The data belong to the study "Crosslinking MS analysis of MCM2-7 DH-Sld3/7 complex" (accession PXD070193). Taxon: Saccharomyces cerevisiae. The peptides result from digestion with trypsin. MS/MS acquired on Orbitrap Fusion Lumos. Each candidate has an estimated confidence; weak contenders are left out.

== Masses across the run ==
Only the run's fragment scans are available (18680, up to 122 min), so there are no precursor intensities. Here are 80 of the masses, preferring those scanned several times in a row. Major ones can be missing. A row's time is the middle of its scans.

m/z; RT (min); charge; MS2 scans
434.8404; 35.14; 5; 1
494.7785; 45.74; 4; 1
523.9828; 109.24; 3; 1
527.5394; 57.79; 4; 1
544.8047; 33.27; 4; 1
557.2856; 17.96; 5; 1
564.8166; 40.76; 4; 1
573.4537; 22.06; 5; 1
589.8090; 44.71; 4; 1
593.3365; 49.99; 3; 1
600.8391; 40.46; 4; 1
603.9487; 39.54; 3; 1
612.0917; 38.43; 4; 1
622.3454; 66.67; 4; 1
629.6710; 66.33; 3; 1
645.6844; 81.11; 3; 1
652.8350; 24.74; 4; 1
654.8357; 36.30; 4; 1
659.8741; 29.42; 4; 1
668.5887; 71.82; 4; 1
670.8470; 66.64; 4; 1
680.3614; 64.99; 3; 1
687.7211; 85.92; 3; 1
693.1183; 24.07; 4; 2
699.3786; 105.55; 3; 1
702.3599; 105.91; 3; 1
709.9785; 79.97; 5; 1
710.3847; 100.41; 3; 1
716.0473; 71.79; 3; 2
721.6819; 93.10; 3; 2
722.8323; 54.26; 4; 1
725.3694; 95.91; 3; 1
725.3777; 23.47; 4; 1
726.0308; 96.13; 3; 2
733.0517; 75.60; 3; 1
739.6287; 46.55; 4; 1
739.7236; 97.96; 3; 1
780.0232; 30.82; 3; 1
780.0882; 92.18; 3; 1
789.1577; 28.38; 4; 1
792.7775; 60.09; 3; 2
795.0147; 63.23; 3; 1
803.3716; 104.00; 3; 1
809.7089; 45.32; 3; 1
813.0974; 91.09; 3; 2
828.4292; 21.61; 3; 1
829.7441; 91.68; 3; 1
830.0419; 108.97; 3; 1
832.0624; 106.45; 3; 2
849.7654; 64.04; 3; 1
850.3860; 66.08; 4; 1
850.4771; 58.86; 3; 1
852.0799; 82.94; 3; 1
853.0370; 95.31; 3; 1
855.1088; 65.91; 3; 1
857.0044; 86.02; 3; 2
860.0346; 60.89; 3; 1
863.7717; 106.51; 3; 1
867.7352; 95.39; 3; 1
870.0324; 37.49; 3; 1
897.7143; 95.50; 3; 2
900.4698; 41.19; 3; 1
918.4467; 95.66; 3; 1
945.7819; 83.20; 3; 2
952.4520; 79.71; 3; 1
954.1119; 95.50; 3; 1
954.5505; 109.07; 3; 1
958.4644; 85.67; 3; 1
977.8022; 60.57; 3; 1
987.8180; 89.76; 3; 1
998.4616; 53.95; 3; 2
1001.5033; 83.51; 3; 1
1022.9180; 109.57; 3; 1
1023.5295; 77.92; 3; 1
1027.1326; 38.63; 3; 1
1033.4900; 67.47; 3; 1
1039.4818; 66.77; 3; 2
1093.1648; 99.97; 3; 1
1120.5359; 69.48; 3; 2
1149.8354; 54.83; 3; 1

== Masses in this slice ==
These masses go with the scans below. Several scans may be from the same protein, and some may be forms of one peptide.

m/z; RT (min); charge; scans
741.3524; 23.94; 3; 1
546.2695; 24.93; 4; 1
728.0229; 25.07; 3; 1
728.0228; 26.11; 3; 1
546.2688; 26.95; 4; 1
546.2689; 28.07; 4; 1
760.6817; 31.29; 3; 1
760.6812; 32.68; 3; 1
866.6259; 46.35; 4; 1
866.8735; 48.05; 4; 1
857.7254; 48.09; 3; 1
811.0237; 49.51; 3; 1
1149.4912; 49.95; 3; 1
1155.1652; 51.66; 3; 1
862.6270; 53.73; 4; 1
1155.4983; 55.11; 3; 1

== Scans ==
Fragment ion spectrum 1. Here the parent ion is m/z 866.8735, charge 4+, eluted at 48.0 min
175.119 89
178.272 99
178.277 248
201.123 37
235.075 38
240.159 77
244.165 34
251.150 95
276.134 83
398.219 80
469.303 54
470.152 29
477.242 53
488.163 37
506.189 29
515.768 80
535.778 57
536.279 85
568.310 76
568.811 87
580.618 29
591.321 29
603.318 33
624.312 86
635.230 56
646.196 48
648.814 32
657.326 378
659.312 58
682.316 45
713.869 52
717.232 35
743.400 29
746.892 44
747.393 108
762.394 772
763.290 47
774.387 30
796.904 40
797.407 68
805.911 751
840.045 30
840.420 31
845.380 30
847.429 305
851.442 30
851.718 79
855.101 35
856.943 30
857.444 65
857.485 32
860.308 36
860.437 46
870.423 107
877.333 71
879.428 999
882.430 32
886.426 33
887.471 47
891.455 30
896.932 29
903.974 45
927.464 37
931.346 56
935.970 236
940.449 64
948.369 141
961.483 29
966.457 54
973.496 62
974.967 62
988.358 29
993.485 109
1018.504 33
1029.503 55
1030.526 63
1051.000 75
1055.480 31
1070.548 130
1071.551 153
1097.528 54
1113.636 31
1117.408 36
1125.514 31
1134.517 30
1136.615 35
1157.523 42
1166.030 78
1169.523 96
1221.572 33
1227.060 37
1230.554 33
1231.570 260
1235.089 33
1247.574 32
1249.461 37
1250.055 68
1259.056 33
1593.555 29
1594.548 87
Best candidate: FQDDEQNAGEDDN[+0.9840]DIM[+15.9949]SPLPADEEAELQRR
Confidence: very high
Runners-up: none
Source protein: DNA replication licensing factor MCM3 (MCM3, P24279)
Marked peaks: 175.119 is y1 +R | 1030.526 is y8 | 515.768 is y8 2+ | 657.326 is y11 2+ +PAD | 713.869 is y12 2+ +L | 762.394 is y13 2+ +P | 805.911 is y14 2+ +S | 879.428 is y15 2+ +M[+15.9949] | 935.970 is y16 2+ +I | 624.312 is y16 3+ | 993.485 is y17 2+ +D | 1051.000 is y18 2+ +N[+0.9840] | 1166.030 is y20 2+ +DD | 1230.554 is y21 2+ +E | 1259.056 is y22 2+ +G | 276.134 is b2 +FQ | 506.189 is b4 +DD | 635.230 is b5 +E | 763.290 is b6 +Q | 877.333 is b7 +N | 948.369 is b8 +A | 1249.461 is b11 +GED | 1594.548 is b14 +DN[+0.9840]D | 648.814 is y11-NH3 2+ | 796.904 is y14-H2O 2+ | 847.429 is y15-CH4SO 2+ | 870.423 is y15-H2O 2+ | 903.974 is y16-CH4SO 2+ | 927.464 is y16-NH3 2+ | 961.483 is y17-CH4SO 2+ | 1227.060 is y22-CH4SO 2+ | 1250.055 is y22-H2O 2+ | 860.308 is b7-NH3 | 931.346 is b8-NH3 | 988.358 is b9-NH3 | 1117.408 is b10-NH3 | 235.075 is internal M[+15.9949]S | 488.163 is internal QDDE | 797.407 is y14-H2O 2+ isotope

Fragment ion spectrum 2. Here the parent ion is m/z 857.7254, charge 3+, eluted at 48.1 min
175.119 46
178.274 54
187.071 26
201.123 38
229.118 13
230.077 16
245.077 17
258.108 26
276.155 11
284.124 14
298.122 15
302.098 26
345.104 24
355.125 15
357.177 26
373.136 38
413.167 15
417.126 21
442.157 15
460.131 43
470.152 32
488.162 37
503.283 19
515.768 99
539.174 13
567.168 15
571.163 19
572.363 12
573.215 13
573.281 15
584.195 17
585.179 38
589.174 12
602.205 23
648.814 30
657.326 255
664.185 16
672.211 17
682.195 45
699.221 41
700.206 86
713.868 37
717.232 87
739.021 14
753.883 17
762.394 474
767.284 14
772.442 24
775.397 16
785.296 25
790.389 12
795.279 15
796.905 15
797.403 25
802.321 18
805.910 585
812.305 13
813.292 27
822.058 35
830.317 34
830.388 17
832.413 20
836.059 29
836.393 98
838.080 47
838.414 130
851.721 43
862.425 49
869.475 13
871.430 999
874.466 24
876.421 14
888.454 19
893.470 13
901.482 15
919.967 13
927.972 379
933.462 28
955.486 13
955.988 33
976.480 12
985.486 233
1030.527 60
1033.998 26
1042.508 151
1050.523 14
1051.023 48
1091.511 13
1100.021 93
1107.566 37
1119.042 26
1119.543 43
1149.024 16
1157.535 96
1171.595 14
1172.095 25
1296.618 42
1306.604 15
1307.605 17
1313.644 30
Against scan 1, this peptide measures about 893.31 Da lighter. Shared peaks include that scan's y1, y8, y8 2+, y11 2+, y12 2+, y13 2+ and y14 2+.
Best candidate: AGEDDNDIMSPLPADEEAELQRR
Confidence: very high
Runners-up: none
Source protein: DNA replication licensing factor MCM3 (MCM3, P24279)
Marked peaks: 175.119 is y1 +R | 572.363 is y4 +LQR | 772.442 is y6 +AE | 901.482 is y7 +E | 1030.527 is y8 +E | 515.768 is y8 2+ | 573.281 is y9 2+ +D | 1313.644 is y11 +PA | 657.326 is y11 2+ | 713.868 is y12 2+ +L | 762.394 is y13 2+ +P | 805.910 is y14 2+ +S | 871.430 is y15 2+ +M | 927.972 is y16 2+ +I | 985.486 is y17 2+ +D | 1042.508 is y18 2+ +N | 1100.021 is y19 2+ +D | 1157.535 is y20 2+ +D | 258.108 is b3 +AGE | 373.136 is b4 +D | 488.162 is b5 +D | 602.205 is b6 +N | 717.232 is b7 +D | 830.317 is b8 +I | 1296.618 is y11-NH3 | 648.814 is y11-NH3 2+ | 753.883 is y13-NH3 2+ | 796.905 is y14-H2O 2+ | 797.403 is y14-NH3 2+ | 862.425 is y15-H2O 2+ | 976.480 is y17-H2O 2+ | 1033.998 is y18-NH3 2+ | 1091.511 is y19-NH3 2+ | 1149.024 is y20-NH3 2+ | 355.125 is b4-H2O | 470.152 is b5-H2O | 584.195 is b6-H2O | 585.179 is b6-NH3 | 699.221 is b7-H2O | 700.206 is b7-NH3 | 812.305 is b8-H2O | 813.292 is b8-NH3 | 802.321 is a8 | 851.721 is p-H2O 3+ | 187.071 is internal GE | 201.123 is internal DI-CO | 229.118 is internal DI | 230.077 is internal DN | 245.077 is internal ED | 284.124 is internal PAD | 302.098 is internal GED | 345.104 is internal DDN | 413.167 is internal PADE | 417.126 is internal GEDD | 460.131 is internal DDND

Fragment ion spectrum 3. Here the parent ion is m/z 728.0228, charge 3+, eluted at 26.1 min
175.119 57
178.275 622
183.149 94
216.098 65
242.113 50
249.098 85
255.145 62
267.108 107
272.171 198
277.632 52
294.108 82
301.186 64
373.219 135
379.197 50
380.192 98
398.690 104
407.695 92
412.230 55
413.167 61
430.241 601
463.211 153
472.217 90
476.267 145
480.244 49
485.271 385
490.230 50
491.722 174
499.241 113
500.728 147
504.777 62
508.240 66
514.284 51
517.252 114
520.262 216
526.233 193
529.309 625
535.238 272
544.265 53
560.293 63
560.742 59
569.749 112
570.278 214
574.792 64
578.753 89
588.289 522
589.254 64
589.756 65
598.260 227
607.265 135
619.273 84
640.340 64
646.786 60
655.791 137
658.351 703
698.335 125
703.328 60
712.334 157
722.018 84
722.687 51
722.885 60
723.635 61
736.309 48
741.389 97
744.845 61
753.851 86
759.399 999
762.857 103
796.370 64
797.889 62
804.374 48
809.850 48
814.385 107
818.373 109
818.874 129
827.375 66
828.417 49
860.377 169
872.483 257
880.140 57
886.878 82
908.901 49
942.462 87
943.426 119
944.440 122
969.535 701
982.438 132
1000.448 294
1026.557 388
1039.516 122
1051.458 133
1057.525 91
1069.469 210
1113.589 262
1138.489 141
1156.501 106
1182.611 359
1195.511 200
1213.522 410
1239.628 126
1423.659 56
Best candidate: EHLHAPEEGS[-18.0106]SGPLTEVGTPR
Confidence: high
Runners-up: none
Source protein: DNA replication licensing factor MCM3 (MCM3, P24279)
Marked peaks: 175.119 is y1 +R | 272.171 is y2 +P | 373.219 is y3 +T | 430.241 is y4 +G | 529.309 is y5 +V | 658.351 is y6 +E | 759.399 is y7 +T | 872.483 is y8 +L | 969.535 is y9 +P | 485.271 is y9 2+ | 1026.557 is y10 +G | 1113.589 is y11 +S | 1182.611 is y12 +S[-18.0106] | 1239.628 is y13 +G | 797.889 is y16 2+ +PEE | 267.108 is b2 +EH | 380.192 is b3 +L | 517.252 is b4 +H | 588.289 is b5 +A | 814.385 is b7 +PE | 407.695 is b7 2+ | 943.426 is b8 +E | 472.217 is b8 2+ | 1000.448 is b9 +G | 500.728 is b9 2+ | 1069.469 is b10 +S[-18.0106] | 535.238 is b10 2+ | 1156.501 is b11 +S | 578.753 is b11 2+ | 1213.522 is b12 +G | 607.265 is b12 2+ | 655.791 is b13 2+ +P | 1423.659 is b14 +L | 712.334 is b14 2+ | 762.857 is b15 2+ +T | 827.375 is b16 2+ +E | 255.145 is y2-NH3 | 412.230 is y4-H2O | 640.340 is y6-H2O | 741.389 is y7-H2O | 476.267 is y9-H2O 2+ | 504.777 is y10-H2O 2+ | 249.098 is b2-H2O | 499.241 is b4-H2O | 570.278 is b5-H2O | 796.370 is b7-H2O | 398.690 is b7-H2O 2+ | 463.211 is b8-H2O 2+ | 982.438 is b9-H2O | 491.722 is b9-H2O 2+ | 1051.458 is b10-H2O | 526.233 is b10-H2O 2+ | 1138.489 is b11-H2O | 569.749 is b11-H2O 2+ | 1195.511 is b12-H2O | 598.260 is b12-H2O 2+ | 646.786 is b13-H2O 2+ | 703.328 is b14-H2O 2+ | 753.851 is b15-H2O 2+ | 818.373 is b16-H2O 2+ | 560.293 is a5 | 722.018 is p-H2O 3+ | 242.113 is internal SGP | 413.167 is internal PEEG | 818.874 is b16-H2O 2+ isotope

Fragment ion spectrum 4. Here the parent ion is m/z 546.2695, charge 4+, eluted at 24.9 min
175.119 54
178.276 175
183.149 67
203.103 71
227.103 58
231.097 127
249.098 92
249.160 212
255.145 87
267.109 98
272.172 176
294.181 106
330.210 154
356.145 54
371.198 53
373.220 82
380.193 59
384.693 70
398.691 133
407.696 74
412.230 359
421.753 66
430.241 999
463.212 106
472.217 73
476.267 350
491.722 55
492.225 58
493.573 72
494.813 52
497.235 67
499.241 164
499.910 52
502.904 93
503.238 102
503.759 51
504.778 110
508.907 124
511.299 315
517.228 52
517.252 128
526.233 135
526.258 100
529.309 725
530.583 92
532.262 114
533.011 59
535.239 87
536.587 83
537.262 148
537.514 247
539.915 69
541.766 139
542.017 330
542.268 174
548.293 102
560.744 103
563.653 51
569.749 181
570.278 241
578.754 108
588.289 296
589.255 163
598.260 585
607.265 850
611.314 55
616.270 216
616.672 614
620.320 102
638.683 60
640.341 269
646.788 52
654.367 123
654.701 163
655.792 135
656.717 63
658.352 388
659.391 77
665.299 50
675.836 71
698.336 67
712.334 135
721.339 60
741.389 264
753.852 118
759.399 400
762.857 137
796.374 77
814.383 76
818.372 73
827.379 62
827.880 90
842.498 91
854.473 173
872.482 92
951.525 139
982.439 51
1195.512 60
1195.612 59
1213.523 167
Best candidate: EHLHAPEE[-18.0106]GSSGPLTEVGTPR
Confidence: very low
Runners-up: EHLHAPEEGSS[-18.0106]GPLTEVGTPR - very low; EHLHAPEEGS[-18.0106]SGPLTEVGTPR - very low; EHLHAPE[-18.0106]EGSSGPLTEVGTPR - very low
Too few site-determining ions to place the modification firmly.
Source protein: DNA replication licensing factor MCM3 (MCM3, P24279), if the peptide is right
Marked peaks (best match): 175.119 is y1 +R | 272.172 is y2 +P | 373.220 is y3 +T | 430.241 is y4 +G | 529.309 is y5 +V | 658.352 is y6 +E | 759.399 is y7 +T | 872.482 is y8 +L | 267.109 is b2 +EH | 380.193 is b3 +L | 517.252 is b4 +H | 588.289 is b5 +A | 814.383 is b7 +PE | 407.696 is b7 2+ | 463.212 is b8 2+ +E[-18.0106] | 982.439 is b9 +G | 491.722 is b9 2+ | 535.239 is b10 2+ +S | 578.754 is b11 2+ +S | 1213.523 is b12 +G | 607.265 is b12 2+ | 655.792 is b13 2+ +P | 712.334 is b14 2+ +L | 762.857 is b15 2+ +T | 508.907 is b15 3+ | 827.379 is b16 2+ +E | 255.145 is y2-NH3 | 412.230 is y4-H2O | 511.299 is y5-H2O | 640.341 is y6-H2O | 741.389 is y7-H2O | 371.198 is y7-H2O 2+ | 854.473 is y8-H2O | 951.525 is y9-H2O | 476.267 is y9-H2O 2+ | 504.778 is y10-H2O 2+ | 548.293 is y11-H2O 2+ | 620.320 is y13-H2O 2+ | 675.836 is y14-H2O 2+ | 249.098 is b2-H2O | 499.241 is b4-H2O | 570.278 is b5-H2O | 796.374 is b7-H2O | 398.691 is b7-H2O 2+ | 526.233 is b10-H2O 2+ | 569.749 is b11-H2O 2+ | 1195.512 is b12-H2O | 598.260 is b12-H2O 2+ | 646.788 is b13-H2O 2+ | 753.852 is b15-H2O 2+ | 818.372 is b16-H2O 2+ | 541.766 is p-H2O 4+ | 542.017 is p-NH3 4+ | 203.103 is internal TE-CO | 227.103 is internal PE | 231.097 is internal TE | 492.225 is b9 2+ isotope | 542.268 is p-NH3 4+ isotope | 827.880 is b16 2+ isotope

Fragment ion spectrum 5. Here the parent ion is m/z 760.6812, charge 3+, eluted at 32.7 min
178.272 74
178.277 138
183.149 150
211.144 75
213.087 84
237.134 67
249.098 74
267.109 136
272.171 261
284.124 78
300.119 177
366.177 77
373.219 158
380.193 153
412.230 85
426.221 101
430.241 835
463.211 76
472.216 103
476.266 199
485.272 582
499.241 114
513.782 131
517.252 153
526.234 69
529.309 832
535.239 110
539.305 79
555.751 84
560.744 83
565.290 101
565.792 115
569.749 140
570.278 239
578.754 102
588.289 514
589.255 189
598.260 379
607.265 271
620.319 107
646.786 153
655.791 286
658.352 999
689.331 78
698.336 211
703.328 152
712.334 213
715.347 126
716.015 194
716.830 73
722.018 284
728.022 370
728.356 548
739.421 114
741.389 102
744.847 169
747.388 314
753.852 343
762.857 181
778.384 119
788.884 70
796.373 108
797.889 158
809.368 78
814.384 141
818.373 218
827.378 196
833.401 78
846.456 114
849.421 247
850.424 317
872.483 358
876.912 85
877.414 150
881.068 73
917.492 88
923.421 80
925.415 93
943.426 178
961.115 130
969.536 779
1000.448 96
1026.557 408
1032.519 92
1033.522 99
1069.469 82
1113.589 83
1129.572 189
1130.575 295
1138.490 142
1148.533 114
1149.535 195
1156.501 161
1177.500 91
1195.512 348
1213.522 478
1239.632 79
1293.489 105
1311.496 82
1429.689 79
Against scan 3, the neutral mass is about 97.98 Da heavier. The peaks in common include scan 3's y4, y5, y6, y8, y9, y9 2+, y10 and y11. Shifted by that mass: that scan's b12 to 1311.496.
Best candidate: EHLHAPEEGS[+79.9663]SGPLTEVGTPR
Confidence: very high
Runners-up: none
Source protein: DNA replication licensing factor MCM3 (MCM3, P24279)
Marked peaks: 272.171 is y2 +PR | 373.219 is y3 +T | 430.241 is y4 +G | 529.309 is y5 +V | 658.352 is y6 +E | 872.483 is y8 +LT | 969.536 is y9 +P | 485.272 is y9 2+ | 1026.557 is y10 +G | 513.782 is y10 2+ | 1113.589 is y11 +S | 267.109 is b2 +EH | 380.193 is b3 +L | 517.252 is b4 +H | 588.289 is b5 +A | 814.384 is b7 +PE | 943.426 is b8 +E | 472.216 is b8 2+ | 1000.448 is b9 +G | 1311.496 is b12 +S[+79.9663]SG | 412.230 is y4-H2O | 741.389 is y7-H2O | 476.266 is y9-H2O 2+ | 1239.632 is y13-H3PO4 | 620.319 is y13-H3PO4 2+ | 797.889 is y16-H3PO4 2+ | 833.401 is y17-H3PO4 2+ | 249.098 is b2-H2O | 499.241 is b4-H2O | 570.278 is b5-H2O | 796.373 is b7-H2O | 925.415 is b8-H2O | 463.211 is b8-H2O 2+ | 1069.469 is b10-H3PO4 | 535.239 is b10-H3PO4 2+ | 1156.501 is b11-H3PO4 | 578.754 is b11-H3PO4 2+ | 1213.522 is b12-H3PO4 | 1293.489 is b12-H2O | 607.265 is b12-H3PO4 2+ | 655.791 is b13-H3PO4 2+ | 712.334 is b14-H3PO4 2+ | 762.857 is b15-H3PO4 2+ | 827.378 is b16-H3PO4 2+ | 876.912 is b17-H3PO4 2+ | 728.022 is p-H3PO4 3+ | 183.149 is internal PL-CO | 211.144 is internal PL | 728.356 is p-H3PO4 3+ isotope | 877.414 is b17-H3PO4 2+ isotope
Looks chimeric with: VHELQGNAPSDPDAVSAEEALK, charge 3, m/z 759.70; its peaks: 237.134 is b2 | 366.177 is b3 | 747.388 is y7 | 778.384 is b7 | 846.456 is y8 | 849.421 is b8 | 917.492 is y9 | 1032.519 is y10 | 1129.572 is y11 | 1148.533 is b11

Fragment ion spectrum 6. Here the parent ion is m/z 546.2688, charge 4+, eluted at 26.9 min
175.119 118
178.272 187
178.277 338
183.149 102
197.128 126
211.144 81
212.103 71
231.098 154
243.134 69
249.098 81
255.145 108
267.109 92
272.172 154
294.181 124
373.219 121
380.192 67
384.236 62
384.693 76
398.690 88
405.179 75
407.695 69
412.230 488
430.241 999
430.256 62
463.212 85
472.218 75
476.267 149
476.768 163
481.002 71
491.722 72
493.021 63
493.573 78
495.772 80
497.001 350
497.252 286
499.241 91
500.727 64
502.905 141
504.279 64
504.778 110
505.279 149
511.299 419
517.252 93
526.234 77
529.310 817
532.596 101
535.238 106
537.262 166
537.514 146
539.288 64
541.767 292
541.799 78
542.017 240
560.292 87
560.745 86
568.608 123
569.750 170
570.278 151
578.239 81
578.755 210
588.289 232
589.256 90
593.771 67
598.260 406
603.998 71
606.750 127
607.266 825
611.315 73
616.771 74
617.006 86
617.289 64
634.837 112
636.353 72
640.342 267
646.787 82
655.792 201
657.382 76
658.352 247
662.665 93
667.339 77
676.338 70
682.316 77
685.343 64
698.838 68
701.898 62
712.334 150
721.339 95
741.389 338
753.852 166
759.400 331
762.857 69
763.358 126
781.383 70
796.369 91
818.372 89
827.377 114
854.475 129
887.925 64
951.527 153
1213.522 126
Best candidate: unassigned

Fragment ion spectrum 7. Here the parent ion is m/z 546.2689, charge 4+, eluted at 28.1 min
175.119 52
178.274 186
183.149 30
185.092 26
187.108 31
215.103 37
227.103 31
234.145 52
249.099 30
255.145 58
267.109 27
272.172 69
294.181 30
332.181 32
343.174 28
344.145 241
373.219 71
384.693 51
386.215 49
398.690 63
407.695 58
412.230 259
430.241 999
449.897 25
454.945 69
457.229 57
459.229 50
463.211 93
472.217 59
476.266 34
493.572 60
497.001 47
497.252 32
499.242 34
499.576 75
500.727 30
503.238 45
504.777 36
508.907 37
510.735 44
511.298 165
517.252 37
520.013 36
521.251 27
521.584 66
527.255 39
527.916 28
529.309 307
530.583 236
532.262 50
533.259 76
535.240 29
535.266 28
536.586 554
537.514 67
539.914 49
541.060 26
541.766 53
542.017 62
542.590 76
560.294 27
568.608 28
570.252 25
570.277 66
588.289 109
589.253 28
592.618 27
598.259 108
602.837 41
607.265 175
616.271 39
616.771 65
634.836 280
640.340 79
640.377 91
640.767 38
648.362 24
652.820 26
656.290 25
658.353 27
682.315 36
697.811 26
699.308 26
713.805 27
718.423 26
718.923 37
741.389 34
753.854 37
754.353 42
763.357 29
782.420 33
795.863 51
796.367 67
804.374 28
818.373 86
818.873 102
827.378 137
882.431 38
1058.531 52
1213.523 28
The same neutral mass as scan 3, in a different charge state, but 2 min later. A modification may sit on another residue here, which would move the fragments between the two sites. Shared peaks include scan 3's b9 2+, b16 2+, y1, y2, y3, y4, y5 and y6.
Best candidate: EHLHAPEEGSSGPLT[-18.0106]EVGTPR
Confidence: moderate
Runners-up: EHLHAPEEGSSGPLTE[-18.0106]VGTPR - very low; EHLHAPEEGS[-18.0106]SGPLTEVGTPR - very low
Too few site-determining ions to place the modification firmly.
Source protein: DNA replication licensing factor MCM3 (MCM3, P24279)
Marked peaks (best match): 175.119 is y1 +R | 272.172 is y2 +P | 373.219 is y3 +T | 430.241 is y4 +G | 529.309 is y5 +V | 658.353 is y6 +E | 741.389 is y7 +T[-18.0106] | 476.266 is y9 2+ +PL | 504.777 is y10 2+ +G | 267.109 is b2 +EH | 517.252 is b4 +LH | 588.289 is b5 +A | 343.174 is b6 2+ +P | 407.695 is b7 2+ +E | 472.217 is b8 2+ +E | 500.727 is b9 2+ +G | 616.271 is b12 2+ +SSG | 508.907 is b15 3+ +PLT[-18.0106] | 827.378 is b16 2+ +E | 255.145 is y2-NH3 | 412.230 is y4-H2O | 511.298 is y5-H2O | 640.340 is y6-H2O | 249.099 is b2-H2O | 499.242 is b4-H2O | 570.277 is b5-H2O | 796.367 is b7-H2O | 398.690 is b7-H2O 2+ | 463.211 is b8-H2O 2+ | 535.240 is b10-H2O 2+ | 1213.523 is b12-H2O | 607.265 is b12-H2O 2+ | 753.854 is b15-H2O 2+ | 818.373 is b16-H2O 2+ | 560.294 is a5 | 541.766 is p-H2O 4+ | 542.017 is p-NH3 4+ | 227.103 is internal PE | 294.181 is internal PLT[-18.0106] | 754.353 is b15-H2O 2+ isotope | 818.873 is b16-H2O 2+ isotope

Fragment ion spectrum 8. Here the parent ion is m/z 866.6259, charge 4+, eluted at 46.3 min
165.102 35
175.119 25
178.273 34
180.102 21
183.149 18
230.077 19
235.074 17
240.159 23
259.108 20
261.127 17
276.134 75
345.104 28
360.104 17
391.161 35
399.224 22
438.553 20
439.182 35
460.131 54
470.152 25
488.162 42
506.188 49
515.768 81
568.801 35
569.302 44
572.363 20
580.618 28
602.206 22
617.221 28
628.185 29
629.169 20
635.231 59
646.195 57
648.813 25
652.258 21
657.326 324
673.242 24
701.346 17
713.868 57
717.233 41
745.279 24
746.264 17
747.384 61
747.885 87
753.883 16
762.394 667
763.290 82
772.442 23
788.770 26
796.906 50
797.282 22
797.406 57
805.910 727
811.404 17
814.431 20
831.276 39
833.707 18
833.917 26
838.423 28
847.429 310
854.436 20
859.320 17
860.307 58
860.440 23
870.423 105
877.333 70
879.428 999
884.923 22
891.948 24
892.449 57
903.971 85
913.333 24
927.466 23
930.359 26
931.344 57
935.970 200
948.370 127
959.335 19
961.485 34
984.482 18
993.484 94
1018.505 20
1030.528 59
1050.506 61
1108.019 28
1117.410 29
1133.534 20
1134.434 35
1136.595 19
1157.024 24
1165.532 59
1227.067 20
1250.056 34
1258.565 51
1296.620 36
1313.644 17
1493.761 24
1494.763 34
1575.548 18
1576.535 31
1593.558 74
Compared with scan 1, the neutral mass is about 0.99 Da lighter. Shared peaks include scan 1's y8 2+, y11 2+, y12 2+, y13 2+, y14 2+, y15 2+, y16 2+ and y17 2+. Shifted by that mass, divided by the ion's charge: scan 1's b14 to 1593.558, y18 2+ to 1050.506, y20 2+ to 1165.532, y22 2+ to 1258.565.
Best candidate: FQDDEQNAGEDDNDIM[+15.9949]SPLPADEEAELQRR
Confidence: very high
Runners-up: none
Source protein: DNA replication licensing factor MCM3 (MCM3, P24279)
Marked peaks: 175.119 is y1 +R | 572.363 is y4 +LQR | 772.442 is y6 +AE | 1030.528 is y8 +EE | 515.768 is y8 2+ | 1313.644 is y11 +PAD | 657.326 is y11 2+ | 438.553 is y11 3+ | 713.868 is y12 2+ +L | 762.394 is y13 2+ +P | 805.910 is y14 2+ +S | 879.428 is y15 2+ +M[+15.9949] | 935.970 is y16 2+ +I | 993.484 is y17 2+ +D | 1050.506 is y18 2+ +N | 1108.019 is y19 2+ +D | 1165.532 is y20 2+ +D | 1258.565 is y22 2+ +GE | 276.134 is b2 +FQ | 391.161 is b3 +D | 506.188 is b4 +D | 635.231 is b5 +E | 763.290 is b6 +Q | 877.333 is b7 +N | 948.370 is b8 +A | 1134.434 is b10 +GE | 1593.558 is b14 | 1296.620 is y11-NH3 | 648.813 is y11-NH3 2+ | 753.883 is y13-NH3 2+ | 796.906 is y14-H2O 2+ | 847.429 is y15-CH4SO 2+ | 870.423 is y15-H2O 2+ | 903.971 is y16-CH4SO 2+ | 961.485 is y17-CH4SO 2+ | 984.482 is y17-H2O 2+ | 1018.505 is y18-CH4SO 2+ | 1133.534 is y20-CH4SO 2+ | 1157.024 is y20-NH3 2+ | 1250.056 is y22-NH3 2+ | 259.108 is b2-NH3 | 617.221 is b5-H2O | 745.279 is b6-H2O | 746.264 is b6-NH3 | 859.320 is b7-H2O | 860.307 is b7-NH3 | 930.359 is b8-H2O | 931.344 is b8-NH3 | 1117.410 is b10-NH3 | 1575.548 is b14-H2O | 1576.535 is b14-NH3 | 230.077 is internal DN | 235.074 is internal M[+15.9949]S | 261.127 is internal IM[+15.9949] | 345.104 is internal DDN | 360.104 is internal DDE | 460.131 is internal DDND | 488.162 is internal QDDE | 797.406 is y14-H2O 2+ isotope

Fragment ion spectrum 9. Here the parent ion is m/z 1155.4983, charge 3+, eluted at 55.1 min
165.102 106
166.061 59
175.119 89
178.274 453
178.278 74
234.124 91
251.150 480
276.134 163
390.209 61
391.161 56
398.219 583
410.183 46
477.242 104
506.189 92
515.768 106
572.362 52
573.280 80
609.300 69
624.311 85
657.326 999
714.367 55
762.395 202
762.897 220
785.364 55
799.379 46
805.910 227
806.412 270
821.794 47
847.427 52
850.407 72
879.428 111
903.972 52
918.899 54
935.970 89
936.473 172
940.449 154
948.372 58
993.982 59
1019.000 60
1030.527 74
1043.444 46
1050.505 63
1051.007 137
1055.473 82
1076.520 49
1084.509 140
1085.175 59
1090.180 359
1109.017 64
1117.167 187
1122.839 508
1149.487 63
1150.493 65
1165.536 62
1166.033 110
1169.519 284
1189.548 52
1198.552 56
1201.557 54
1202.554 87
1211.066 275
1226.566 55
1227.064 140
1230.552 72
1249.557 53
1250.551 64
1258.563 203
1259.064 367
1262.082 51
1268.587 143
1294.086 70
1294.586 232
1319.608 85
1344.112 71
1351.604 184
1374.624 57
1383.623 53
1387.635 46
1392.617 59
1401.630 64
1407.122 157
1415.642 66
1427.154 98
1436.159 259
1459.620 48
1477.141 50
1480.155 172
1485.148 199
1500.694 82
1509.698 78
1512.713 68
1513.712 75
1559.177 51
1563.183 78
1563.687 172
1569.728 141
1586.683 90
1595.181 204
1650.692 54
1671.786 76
The same neutral mass as scan 1, at another charge, but 7 min later. Shared peaks include scan 1's y13 2+, y14 2+, y15 2+, y16 2+, y18 2+, y20 2+, y21 2+ and y22 2+.
Best candidate: FQDDEQNAGEDDN[+0.9840]DIM[+15.9949]SPLPADEEAELQRR
Confidence: moderate
Runners-up: FQDDEQN[+0.9840]AGEDDNDIM[+15.9949]SPLPADEEAELQRR - very low
Too few site-determining ions to place the modification firmly.
Source protein: DNA replication licensing factor MCM3 (MCM3, P24279), if the peptide is right
Marked peaks (best match): 175.119 is y1 +R | 572.362 is y4 +LQR | 1030.527 is y8 | 515.768 is y8 2+ | 573.280 is y9 2+ +D | 657.326 is y11 2+ +PA | 762.395 is y13 2+ +PL | 805.910 is y14 2+ +S | 879.428 is y15 2+ +M[+15.9949] | 935.970 is y16 2+ +I | 1051.007 is y18 2+ +N[+0.9840]D | 1166.033 is y20 2+ +DD | 1230.552 is y21 2+ +E | 1259.064 is y22 2+ +G | 1294.586 is y23 2+ +A | 1351.604 is y24 2+ +N | 1415.642 is y25 2+ +Q | 1480.155 is y26 2+ +E | 1595.181 is y28 2+ +DD | 276.134 is b2 +FQ | 391.161 is b3 +D | 506.189 is b4 +D | 948.372 is b8 | 847.427 is y15-CH4SO 2+ | 903.972 is y16-CH4SO 2+ | 1019.000 is y18-CH4SO 2+ | 1198.552 is y21-CH4SO 2+ | 1227.064 is y22-CH4SO 2+ | 1250.551 is y22-NH3 2+ | 1383.623 is y25-CH4SO 2+ | 1407.122 is y25-NH3 2+ | 1563.183 is y28-CH4SO 2+ | 1586.683 is y28-NH3 2+ | 1650.692 is y29-NH3 2+ | 1149.487 is p-H2O 3+ | 762.897 is y13 2+ isotope | 806.412 is y14 2+ isotope | 936.473 is y16 2+ isotope | 1563.687 is y28-CH4SO 2+ isotope

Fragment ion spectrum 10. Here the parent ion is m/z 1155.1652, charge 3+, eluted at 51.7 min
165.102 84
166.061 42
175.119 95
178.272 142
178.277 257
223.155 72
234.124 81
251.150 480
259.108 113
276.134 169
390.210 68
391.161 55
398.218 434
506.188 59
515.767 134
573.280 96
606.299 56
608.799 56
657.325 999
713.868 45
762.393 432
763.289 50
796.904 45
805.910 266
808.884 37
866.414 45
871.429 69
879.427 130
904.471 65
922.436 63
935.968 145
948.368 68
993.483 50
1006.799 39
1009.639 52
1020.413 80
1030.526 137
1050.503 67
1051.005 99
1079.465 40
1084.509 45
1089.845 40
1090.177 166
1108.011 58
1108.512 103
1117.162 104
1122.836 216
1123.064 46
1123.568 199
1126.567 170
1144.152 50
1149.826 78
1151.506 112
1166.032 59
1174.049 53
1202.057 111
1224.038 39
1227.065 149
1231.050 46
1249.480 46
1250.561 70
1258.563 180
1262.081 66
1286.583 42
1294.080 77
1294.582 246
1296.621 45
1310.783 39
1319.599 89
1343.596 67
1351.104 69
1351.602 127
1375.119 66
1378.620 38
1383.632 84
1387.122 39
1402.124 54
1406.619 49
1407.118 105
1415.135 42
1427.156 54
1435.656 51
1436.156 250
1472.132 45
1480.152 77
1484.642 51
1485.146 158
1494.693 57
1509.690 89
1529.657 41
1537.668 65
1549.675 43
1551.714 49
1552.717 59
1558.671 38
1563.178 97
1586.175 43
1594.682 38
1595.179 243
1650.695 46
Same neutral mass as scan 8, in a different charge state, but 5 min later. The peaks in common include scan 8's y13 2+, y14 2+, y15 2+, y16 2+, y17 2+, y18 2+, y19 2+ and y22 2+.
Best candidate: FQDDEQNAGEDDNDIM[+15.9949]SPLPADEEAELQRR
Confidence: very high
Runners-up: none
Source protein: DNA replication licensing factor MCM3 (MCM3, P24279)
Marked peaks: 175.119 is y1 +R | 1030.526 is y8 | 515.767 is y8 2+ | 573.280 is y9 2+ +D | 608.799 is y10 2+ +A | 657.325 is y11 2+ +P | 713.868 is y12 2+ +L | 762.393 is y13 2+ +P | 805.910 is y14 2+ +S | 879.427 is y15 2+ +M[+15.9949] | 935.968 is y16 2+ +I | 993.483 is y17 2+ +D | 1050.503 is y18 2+ +N | 1108.011 is y19 2+ +D | 1258.563 is y22 2+ +GED | 1294.080 is y23 2+ +A | 1351.104 is y24 2+ +N | 1415.135 is y25 2+ +Q | 1594.682 is y28 2+ +DDE | 276.134 is b2 +FQ | 391.161 is b3 +D | 506.188 is b4 +D | 763.289 is b6 +EQ | 948.368 is b8 +NA | 1296.621 is y11-NH3 | 796.904 is y14-H2O 2+ | 1262.081 is y23-CH4SO 2+ | 1406.619 is y25-NH3 2+ | 1586.175 is y28-NH3 2+ | 259.108 is b2-NH3 | 1051.005 is y18 2+ isotope | 1108.512 is y19 2+ isotope | 1351.602 is y24 2+ isotope | 1407.118 is y25-NH3 2+ isotope

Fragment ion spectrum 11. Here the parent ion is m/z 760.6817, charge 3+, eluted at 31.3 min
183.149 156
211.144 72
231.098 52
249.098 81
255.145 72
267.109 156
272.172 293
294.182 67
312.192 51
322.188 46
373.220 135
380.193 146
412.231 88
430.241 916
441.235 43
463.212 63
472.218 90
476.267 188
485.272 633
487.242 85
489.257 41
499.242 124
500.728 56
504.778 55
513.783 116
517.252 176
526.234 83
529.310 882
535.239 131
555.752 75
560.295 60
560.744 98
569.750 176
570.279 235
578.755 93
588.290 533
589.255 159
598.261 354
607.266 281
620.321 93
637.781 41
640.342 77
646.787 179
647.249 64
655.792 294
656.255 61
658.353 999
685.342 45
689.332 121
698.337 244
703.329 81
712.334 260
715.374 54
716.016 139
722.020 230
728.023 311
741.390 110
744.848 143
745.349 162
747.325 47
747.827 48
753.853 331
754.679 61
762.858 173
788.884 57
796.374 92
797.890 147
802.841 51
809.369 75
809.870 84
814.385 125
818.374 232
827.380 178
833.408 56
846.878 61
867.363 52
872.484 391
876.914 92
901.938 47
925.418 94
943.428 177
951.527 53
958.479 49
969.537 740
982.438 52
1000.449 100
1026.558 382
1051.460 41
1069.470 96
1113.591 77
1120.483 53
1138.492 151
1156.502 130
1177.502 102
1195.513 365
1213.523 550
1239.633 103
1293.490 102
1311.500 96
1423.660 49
The same precursor as scan 5. The peaks in common include scan 5's y5, y6, y8, y9, y9 2+, y10, y10 2+ and y11.
Best candidate: EHLHAPEEGS[+79.9663]SGPLTEVGTPR
Confidence: very high
Runners-up: none
Source protein: DNA replication licensing factor MCM3 (MCM3, P24279)
Marked peaks: 272.172 is y2 +PR | 373.220 is y3 +T | 430.241 is y4 +G | 529.310 is y5 +V | 658.353 is y6 +E | 872.484 is y8 +LT | 969.537 is y9 +P | 485.272 is y9 2+ | 1026.558 is y10 +G | 513.783 is y10 2+ | 1113.591 is y11 +S | 846.878 is y16 2+ | 267.109 is b2 +EH | 380.193 is b3 +L | 517.252 is b4 +H | 588.290 is b5 +A | 685.342 is b6 +P | 814.385 is b7 +E | 943.428 is b8 +E | 472.218 is b8 2+ | 1000.449 is b9 +G | 500.728 is b9 2+ | 1311.500 is b12 +S[+79.9663]SG | 656.255 is b12 2+ | 255.145 is y2-NH3 | 412.231 is y4-H2O | 640.342 is y6-H2O | 741.390 is y7-H2O | 951.527 is y9-H2O | 476.267 is y9-H2O 2+ | 504.778 is y10-H2O 2+ | 1239.633 is y13-H3PO4 | 620.321 is y13-H3PO4 2+ | 797.890 is y16-H3PO4 2+ | 833.408 is y17-H3PO4 2+ | 901.938 is y18-H3PO4 2+ | 958.479 is y19-H3PO4 2+ | 249.098 is b2-H2O | 499.242 is b4-H2O | 570.279 is b5-H2O | 796.374 is b7-H2O | 925.418 is b8-H2O | 463.212 is b8-H2O 2+ | 982.438 is b9-H2O | 1069.470 is b10-H3PO4 | 535.239 is b10-H3PO4 2+ | 1156.502 is b11-H3PO4 | 578.755 is b11-H3PO4 2+ | 1213.523 is b12-H3PO4 | 1293.490 is b12-H2O | 607.266 is b12-H3PO4 2+ | 647.249 is b12-H2O 2+ | 655.792 is b13-H3PO4 2+ | 1423.660 is b14-H3PO4 | 712.334 is b14-H3PO4 2+ | 762.858 is b15-H3PO4 2+ | 802.841 is b15-H2O 2+ | 827.380 is b16-H3PO4 2+ | 867.363 is b16-H2O 2+ | 876.914 is b17-H3PO4 2+ | 489.257 is a4 | 560.295 is a5 | 728.023 is p-H3PO4 3+ | 754.679 is p-H2O 3+ | 183.149 is internal PL-CO | 211.144 is internal PL | 231.098 is internal TE | 294.182 is internal PLT-H2O | 312.192 is internal PLT | 322.188 is internal LHA | 441.235 is internal PLTE

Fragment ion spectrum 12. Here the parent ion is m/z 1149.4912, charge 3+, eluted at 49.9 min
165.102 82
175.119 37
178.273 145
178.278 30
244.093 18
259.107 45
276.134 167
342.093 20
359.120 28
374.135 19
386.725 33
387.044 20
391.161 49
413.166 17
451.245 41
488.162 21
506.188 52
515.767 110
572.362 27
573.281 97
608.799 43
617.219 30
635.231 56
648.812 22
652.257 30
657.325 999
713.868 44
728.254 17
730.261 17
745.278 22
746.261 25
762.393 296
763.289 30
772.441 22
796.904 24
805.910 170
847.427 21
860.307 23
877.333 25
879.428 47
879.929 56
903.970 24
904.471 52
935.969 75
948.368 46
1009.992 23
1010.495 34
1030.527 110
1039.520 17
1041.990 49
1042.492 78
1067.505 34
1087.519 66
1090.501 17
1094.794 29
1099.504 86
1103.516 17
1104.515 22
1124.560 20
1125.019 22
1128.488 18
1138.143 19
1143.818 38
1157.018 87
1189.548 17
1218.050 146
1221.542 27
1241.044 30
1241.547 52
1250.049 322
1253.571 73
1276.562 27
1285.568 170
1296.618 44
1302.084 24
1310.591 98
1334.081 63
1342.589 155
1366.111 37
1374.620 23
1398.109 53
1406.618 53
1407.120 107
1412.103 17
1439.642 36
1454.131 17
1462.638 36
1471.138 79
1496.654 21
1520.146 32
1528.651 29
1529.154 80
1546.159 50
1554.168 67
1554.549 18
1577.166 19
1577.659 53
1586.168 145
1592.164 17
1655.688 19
Relative to scan 10, this peptide measures about 17.02 Da lighter. Recurring here: that scan's y9 2+, y10 2+, y11 2+, y12 2+, y13 2+, y14 2+, y15 2+ and y16 2+. Moved by the same mass, divided by the ion's charge: scan 10's y18 2+ to 1041.990, y19 2+ to 1099.504, y22 2+ to 1250.049, y23 2+ to 1285.568, y24 2+ to 1342.589.
Best candidate: FQDDEQNAGEDDN[-17.0265]DIM[+15.9949]SPLPADEEAELQRR
Confidence: moderate
Runners-up: none
Source protein: DNA replication licensing factor MCM3 (MCM3, P24279), if the peptide is right
Marked peaks: 175.119 is y1 +R | 572.362 is y4 +LQR | 772.441 is y6 +AE | 386.725 is y6 2+ | 451.245 is y7 2+ +E | 1030.527 is y8 +E | 515.767 is y8 2+ | 573.281 is y9 2+ +D | 608.799 is y10 2+ +A | 657.325 is y11 2+ +P | 713.868 is y12 2+ +L | 762.393 is y13 2+ +P | 805.910 is y14 2+ +S | 879.428 is y15 2+ +M[+15.9949] | 935.969 is y16 2+ +I | 1041.990 is y18 2+ +N[-17.0265]D | 1099.504 is y19 2+ +D | 1157.018 is y20 2+ +D | 1221.542 is y21 2+ +E | 1250.049 is y22 2+ +G | 1285.568 is y23 2+ +A | 1342.589 is y24 2+ +N | 1406.618 is y25 2+ +Q | 1471.138 is y26 2+ +E | 1528.651 is y27 2+ +D | 1586.168 is y28 2+ +D | 276.134 is b2 +FQ | 391.161 is b3 +D | 506.188 is b4 +D | 635.231 is b5 +E | 763.289 is b6 +Q | 877.333 is b7 +N | 948.368 is b8 +A | 1296.618 is y11-NH3 | 648.812 is y11-NH3 2+ | 796.904 is y14-H2O 2+ | 847.427 is y15-CH4SO 2+ | 903.970 is y16-CH4SO 2+ | 1009.992 is y18-CH4SO 2+ | 1067.505 is y19-CH4SO 2+ | 1090.501 is y19-H2O 2+ | 1125.019 is y20-CH4SO 2+ | 1218.050 is y22-CH4SO 2+ | 1241.044 is y22-H2O 2+ | 1241.547 is y22-NH3 2+ | 1253.571 is y23-CH4SO 2+ | 1276.562 is y23-H2O 2+ | 1310.591 is y24-CH4SO 2+ | 1334.081 is y24-NH3 2+ | 1374.620 is y25-CH4SO 2+ | 1398.109 is y25-NH3 2+ | 1462.638 is y26-NH3 2+ | 1496.654 is y27-CH4SO 2+ | 1520.146 is y27-NH3 2+ | 1554.168 is y28-CH4SO 2+ | 1577.166 is y28-H2O 2+ | 1577.659 is y28-NH3 2+ | 259.107 is b2-NH3 | 374.135 is b3-NH3 | 617.219 is b5-H2O | 745.278 is b6-H2O | 746.261 is b6-NH3 | 860.307 is b7-NH3 | 1143.818 is p-NH3 3+ | 244.093 is internal QD | 359.120 is internal QDD | 413.166 is internal PADE | 488.162 is internal QDDE | 879.929 is y15 2+ isotope | 1010.495 is y18-CH4SO 2+ isotope | 1042.492 is y18 2+ isotope | 1407.120 is y25 2+ isotope | 1529.154 is y27 2+ isotope

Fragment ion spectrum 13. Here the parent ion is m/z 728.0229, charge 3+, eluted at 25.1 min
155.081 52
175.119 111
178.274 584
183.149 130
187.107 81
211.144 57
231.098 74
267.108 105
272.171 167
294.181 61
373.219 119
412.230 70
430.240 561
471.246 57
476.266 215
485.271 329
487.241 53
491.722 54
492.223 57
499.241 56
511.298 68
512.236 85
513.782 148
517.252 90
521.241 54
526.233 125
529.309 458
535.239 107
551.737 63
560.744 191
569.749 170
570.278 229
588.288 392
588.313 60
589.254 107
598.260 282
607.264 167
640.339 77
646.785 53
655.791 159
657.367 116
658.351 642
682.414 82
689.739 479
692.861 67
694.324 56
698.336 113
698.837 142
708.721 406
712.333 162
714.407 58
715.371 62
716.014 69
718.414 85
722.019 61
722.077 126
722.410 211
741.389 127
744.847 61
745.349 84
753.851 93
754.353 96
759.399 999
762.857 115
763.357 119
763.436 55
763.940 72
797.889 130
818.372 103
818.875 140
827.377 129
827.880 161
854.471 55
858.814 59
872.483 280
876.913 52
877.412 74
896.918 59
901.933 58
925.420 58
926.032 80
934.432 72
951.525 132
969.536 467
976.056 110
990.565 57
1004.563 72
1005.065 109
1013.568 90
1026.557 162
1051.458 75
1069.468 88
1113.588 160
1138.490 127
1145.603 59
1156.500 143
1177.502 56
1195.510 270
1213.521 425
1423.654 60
Best candidate: EHLHAPE[-18.0106]EGSSGPLTEVGTPR
Confidence: low
Runners-up: EHLHAPEE[-18.0106]GSSGPLTEVGTPR - low; EHLHAPEEGS[-18.0106]SGPLTEVGTPR - very low
Too few site-determining ions to place the modification firmly.
Source protein: DNA replication licensing factor MCM3 (MCM3, P24279)
Marked peaks (best match): 175.119 is y1 +R | 272.171 is y2 +P | 373.219 is y3 +T | 430.240 is y4 +G | 529.309 is y5 +V | 658.351 is y6 +E | 759.399 is y7 +T | 872.483 is y8 +L | 969.536 is y9 +P | 485.271 is y9 2+ | 1026.557 is y10 +G | 513.782 is y10 2+ | 1113.588 is y11 +S | 797.889 is y16 2+ | 901.933 is y18 2+ +HA | 267.108 is b2 +EH | 517.252 is b4 +LH | 588.288 is b5 +A | 925.420 is b8 +PE[-18.0106]E | 491.722 is b9 2+ +G | 1069.468 is b10 +S | 535.239 is b10 2+ | 1156.500 is b11 +S | 1213.521 is b12 +G | 607.264 is b12 2+ | 655.791 is b13 2+ +P | 1423.654 is b14 +L | 712.333 is b14 2+ | 762.857 is b15 2+ +T | 827.377 is b16 2+ +E | 876.913 is b17 2+ +V | 412.230 is y4-H2O | 511.298 is y5-H2O | 640.339 is y6-H2O | 741.389 is y7-H2O | 854.471 is y8-H2O | 951.525 is y9-H2O | 476.266 is y9-H2O 2+ | 499.241 is b4-H2O | 570.278 is b5-H2O | 1051.458 is b10-H2O | 526.233 is b10-H2O 2+ | 1138.490 is b11-H2O | 569.749 is b11-H2O 2+ | 1195.510 is b12-H2O | 598.260 is b12-H2O 2+ | 646.785 is b13-H2O 2+ | 753.851 is b15-H2O 2+ | 818.372 is b16-H2O 2+ | 722.019 is p-H2O 3+ | 155.081 is internal GP | 183.149 is internal PL-CO | 211.144 is internal PL | 231.098 is internal TE | 492.223 is b9 2+ isotope | 754.353 is b15-H2O 2+ isotope | 763.357 is b15 2+ isotope | 818.875 is b16-H2O 2+ isotope | 827.880 is b16 2+ isotope | 877.412 is b17 2+ isotope

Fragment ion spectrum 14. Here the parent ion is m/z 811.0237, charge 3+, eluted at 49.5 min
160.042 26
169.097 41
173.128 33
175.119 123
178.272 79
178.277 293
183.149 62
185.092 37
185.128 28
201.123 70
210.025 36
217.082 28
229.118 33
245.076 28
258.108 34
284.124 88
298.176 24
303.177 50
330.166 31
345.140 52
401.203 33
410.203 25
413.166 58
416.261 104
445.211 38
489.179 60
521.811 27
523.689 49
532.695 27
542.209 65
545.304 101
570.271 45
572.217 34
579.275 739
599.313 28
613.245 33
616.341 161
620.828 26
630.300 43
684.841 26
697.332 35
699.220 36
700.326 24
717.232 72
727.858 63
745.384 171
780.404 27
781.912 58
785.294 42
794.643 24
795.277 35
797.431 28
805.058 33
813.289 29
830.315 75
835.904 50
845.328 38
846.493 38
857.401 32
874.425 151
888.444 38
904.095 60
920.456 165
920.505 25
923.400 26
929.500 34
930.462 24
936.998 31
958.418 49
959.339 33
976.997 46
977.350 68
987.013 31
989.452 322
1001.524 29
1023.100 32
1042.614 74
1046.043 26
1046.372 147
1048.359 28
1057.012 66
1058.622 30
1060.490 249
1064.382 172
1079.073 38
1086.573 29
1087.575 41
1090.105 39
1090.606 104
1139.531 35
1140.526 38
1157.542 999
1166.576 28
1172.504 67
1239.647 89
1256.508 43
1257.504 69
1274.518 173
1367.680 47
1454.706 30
Relative to scan 2, this peptide measures about 140.11 Da lighter. Recurring here: scan 2's b3, b7, b8 and y1.
Best candidate: AGEDDNDIM[+15.9949]SPLPADEEAELQR
Confidence: very high
Runners-up: none
Source protein: DNA replication licensing factor MCM3 (MCM3, P24279)
Marked peaks: 175.119 is y1 +R | 303.177 is y2 +Q | 416.261 is y3 +L | 545.304 is y4 +E | 616.341 is y5 +A | 745.384 is y6 +E | 874.425 is y7 +E | 989.452 is y8 +D | 1060.490 is y9 +A | 1157.542 is y10 +P | 579.275 is y10 2+ | 1367.680 is y12 +PL | 1454.706 is y13 +S | 727.858 is y13 2+ | 258.108 is b3 +AGE | 717.232 is b7 | 830.315 is b8 +I | 977.350 is b9 +M[+15.9949] | 1064.382 is b10 +S | 1274.518 is b12 +PL | 599.313 is y5-NH3 | 857.401 is y7-NH3 | 1139.531 is y10-H2O | 570.271 is y10-H2O 2+ | 699.220 is b7-H2O | 813.289 is b8-NH3 | 959.339 is b9-H2O | 1046.372 is b10-H2O | 1256.508 is b12-H2O | 169.097 is internal PA | 185.092 is internal SP | 201.123 is internal DI-CO | 217.082 is internal ED-CO | 229.118 is internal DI | 245.076 is internal ED | 284.124 is internal PAD | 298.176 is internal SPL | 413.166 is internal PADE | 445.211 is internal IM[+15.9949]SP | 542.209 is internal PADEE | 613.245 is internal PADEEA | 1140.526 is y10-H2O isotope

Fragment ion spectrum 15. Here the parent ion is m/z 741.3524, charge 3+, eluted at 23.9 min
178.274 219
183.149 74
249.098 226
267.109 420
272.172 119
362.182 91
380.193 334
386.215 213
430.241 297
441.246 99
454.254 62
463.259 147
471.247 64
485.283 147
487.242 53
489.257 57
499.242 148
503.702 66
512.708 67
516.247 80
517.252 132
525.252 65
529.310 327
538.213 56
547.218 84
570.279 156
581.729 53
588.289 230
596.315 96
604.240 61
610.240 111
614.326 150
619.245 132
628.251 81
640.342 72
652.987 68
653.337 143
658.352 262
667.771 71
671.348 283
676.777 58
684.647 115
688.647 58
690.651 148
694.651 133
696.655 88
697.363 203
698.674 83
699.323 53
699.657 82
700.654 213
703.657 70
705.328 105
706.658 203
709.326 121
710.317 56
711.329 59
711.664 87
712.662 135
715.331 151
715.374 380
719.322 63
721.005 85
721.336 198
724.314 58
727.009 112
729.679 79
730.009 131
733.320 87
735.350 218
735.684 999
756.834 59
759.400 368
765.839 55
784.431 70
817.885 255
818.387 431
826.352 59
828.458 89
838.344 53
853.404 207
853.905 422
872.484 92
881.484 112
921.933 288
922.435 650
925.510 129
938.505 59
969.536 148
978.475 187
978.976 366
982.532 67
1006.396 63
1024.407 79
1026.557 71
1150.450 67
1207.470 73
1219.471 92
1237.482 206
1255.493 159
Against scan 3, this peptide measures about 39.99 Da heavier. The peaks in common include that scan's y2, y4, y5, y6, y7, y8, y9 and y10. Moved by the same mass, divided by the ion's charge: that scan's y16 2+ to 817.885.
Best candidate: EHLHAPEEGSSGPLTEVGTPR and a sodium ion in place of a proton (+21.982 Da), position not fixed by the fragments
Confidence: high
Runners-up: none
Source protein: DNA replication licensing factor MCM3 (MCM3, P24279)
Marked peaks: 272.172 is y2 +PR | 430.241 is y4 +GT | 529.310 is y5 +V | 658.352 is y6 +E | 759.400 is y7 +T | 872.484 is y8 +L | 969.536 is y9 +P | 1026.557 is y10 +G | 817.885 is y16 2+ | 853.404 is y17 2+ +A | 921.933 is y18 2+ +H | 978.475 is y19 2+ +L | 267.109 is b2 +EH | 380.193 is b3 +L | 517.252 is b4 +H | 588.289 is b5 +A | 640.342 is y6-H2O | 249.098 is b2-H2O | 362.182 is b3-H2O | 499.242 is b4-H2O | 570.279 is b5-H2O | 489.257 is a4 | 735.350 is p-H2O 3+ | 735.684 is p-NH3 3+ | 818.387 is y16 2+ isotope | 853.905 is y17 2+ isotope | 978.976 is y19 2+ isotope

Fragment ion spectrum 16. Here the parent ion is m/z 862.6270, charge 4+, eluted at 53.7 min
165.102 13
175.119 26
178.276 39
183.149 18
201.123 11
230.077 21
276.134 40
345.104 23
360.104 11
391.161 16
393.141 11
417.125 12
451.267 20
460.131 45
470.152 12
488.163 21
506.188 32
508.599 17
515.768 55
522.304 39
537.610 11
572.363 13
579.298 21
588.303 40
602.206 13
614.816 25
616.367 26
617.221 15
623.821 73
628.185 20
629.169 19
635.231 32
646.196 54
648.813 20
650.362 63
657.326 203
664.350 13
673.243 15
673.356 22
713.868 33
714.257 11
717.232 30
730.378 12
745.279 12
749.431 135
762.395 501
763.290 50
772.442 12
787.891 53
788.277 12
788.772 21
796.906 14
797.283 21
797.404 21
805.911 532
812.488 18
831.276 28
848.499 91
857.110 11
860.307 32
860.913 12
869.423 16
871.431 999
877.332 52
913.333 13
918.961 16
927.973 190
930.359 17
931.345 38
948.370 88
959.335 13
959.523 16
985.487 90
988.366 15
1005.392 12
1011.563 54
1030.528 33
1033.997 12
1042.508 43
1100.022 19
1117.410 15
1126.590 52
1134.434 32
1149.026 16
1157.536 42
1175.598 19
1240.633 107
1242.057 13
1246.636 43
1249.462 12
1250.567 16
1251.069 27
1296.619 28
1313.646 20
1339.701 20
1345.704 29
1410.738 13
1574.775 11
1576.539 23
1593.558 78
Relative to scan 10, the neutral mass is about 15.99 Da lighter. Recurring here: scan 10's b8, y1, y8, y8 2+, y11 2+, y12 2+, y13 2+ and y14 2+. Moved by the same mass, divided by the ion's charge: that scan's y15 2+ to 871.431, y16 2+ to 927.973, y17 2+ to 985.487, y18 2+ to 1042.508, y19 2+ to 1100.022.
Best candidate: FQDDEQNAGEDDNDIMSPLPADEEAELQRR
Confidence: very high
Runners-up: none
Source protein: DNA replication licensing factor MCM3 (MCM3, P24279)
Marked peaks: 175.119 is y1 +R | 572.363 is y4 +LQR | 772.442 is y6 +AE | 1030.528 is y8 +EE | 515.768 is y8 2+ | 1313.646 is y11 +PAD | 657.326 is y11 2+ | 713.868 is y12 2+ +L | 762.395 is y13 2+ +P | 508.599 is y13 3+ | 805.911 is y14 2+ +S | 537.610 is y14 3+ | 871.431 is y15 2+ +M | 927.973 is y16 2+ +I | 985.487 is y17 2+ +D | 1042.508 is y18 2+ +N | 1100.022 is y19 2+ +D | 1157.536 is y20 2+ +D | 1250.567 is y22 2+ +GE | 276.134 is b2 +FQ | 391.161 is b3 +D | 506.188 is b4 +D | 635.231 is b5 +E | 763.290 is b6 +Q | 877.332 is b7 +N | 948.370 is b8 +A | 1005.392 is b9 +G | 1134.434 is b10 +E | 1249.462 is b11 +D | 1593.558 is b14 +DND | 1296.619 is y11-NH3 | 648.813 is y11-NH3 2+ | 796.906 is y14-H2O 2+ | 797.404 is y14-NH3 2+ | 918.961 is y16-H2O 2+ | 1033.997 is y18-NH3 2+ | 1149.026 is y20-NH3 2+ | 1242.057 is y22-NH3 2+ | 617.221 is b5-H2O | 745.279 is b6-H2O | 860.307 is b7-NH3 | 930.359 is b8-H2O | 931.345 is b8-NH3 | 988.366 is b9-NH3 | 1117.410 is b10-NH3 | 1576.539 is b14-NH3 | 230.077 is internal DN | 345.104 is internal DDN | 360.104 is internal DDE | 417.125 is internal GEDD | 460.131 is internal DDND | 488.163 is internal QDDE | 1251.069 is y22 2+ isotope

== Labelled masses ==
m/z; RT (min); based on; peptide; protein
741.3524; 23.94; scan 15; EHLHAPEEGSSGPLTEVGTPR with a sodium ion in place of a proton (+21.982 Da); the site is not settled; MCM3
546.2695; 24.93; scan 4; EHLHAPEE[-18.0106]GSSGPLTEVGTPR (only a guess); MCM3, if the peptide is right
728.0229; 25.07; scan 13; EHLHAPE[-18.0106]EGSSGPLTEVGTPR (site uncertain); MCM3
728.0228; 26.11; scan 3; EHLHAPEEGS[-18.0106]SGPLTEVGTPR; MCM3
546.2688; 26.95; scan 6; no label; -
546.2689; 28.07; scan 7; EHLHAPEEGSSGPLT[-18.0106]EVGTPR (site uncertain); MCM3
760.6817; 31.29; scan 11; EHLHAPEEGS[+79.9663]SGPLTEVGTPR; MCM3
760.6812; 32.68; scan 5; EHLHAPEEGS[+79.9663]SGPLTEVGTPR; MCM3
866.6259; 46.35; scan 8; FQDDEQNAGEDDNDIM[+15.9949]SPLPADEEAELQRR; MCM3
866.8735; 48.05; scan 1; FQDDEQNAGEDDN[+0.9840]DIM[+15.9949]SPLPADEEAELQRR; MCM3
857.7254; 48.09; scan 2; AGEDDNDIMSPLPADEEAELQRR; MCM3
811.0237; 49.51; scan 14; AGEDDNDIM[+15.9949]SPLPADEEAELQR; MCM3
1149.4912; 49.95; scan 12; FQDDEQNAGEDDN[-17.0265]DIM[+15.9949]SPLPADEEAELQRR (uncertain); MCM3, if the peptide is right
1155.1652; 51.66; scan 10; FQDDEQNAGEDDNDIM[+15.9949]SPLPADEEAELQRR; MCM3
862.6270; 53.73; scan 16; FQDDEQNAGEDDNDIMSPLPADEEAELQRR; MCM3
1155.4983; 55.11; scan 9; FQDDEQNAGEDDN[+0.9840]DIM[+15.9949]SPLPADEEAELQRR (uncertain); MCM3, if the peptide is right

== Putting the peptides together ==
- Scans 1, 2, 3, 5, 7, 8, 10, 11, 13, 14, 15 and 16: 4 peptides of DNA replication licensing factor MCM3 (MCM3, P24279). These scans cover residues 808-837 and 850-870 of its 971 residues. Scans 4, 9 and 12 may belong here too.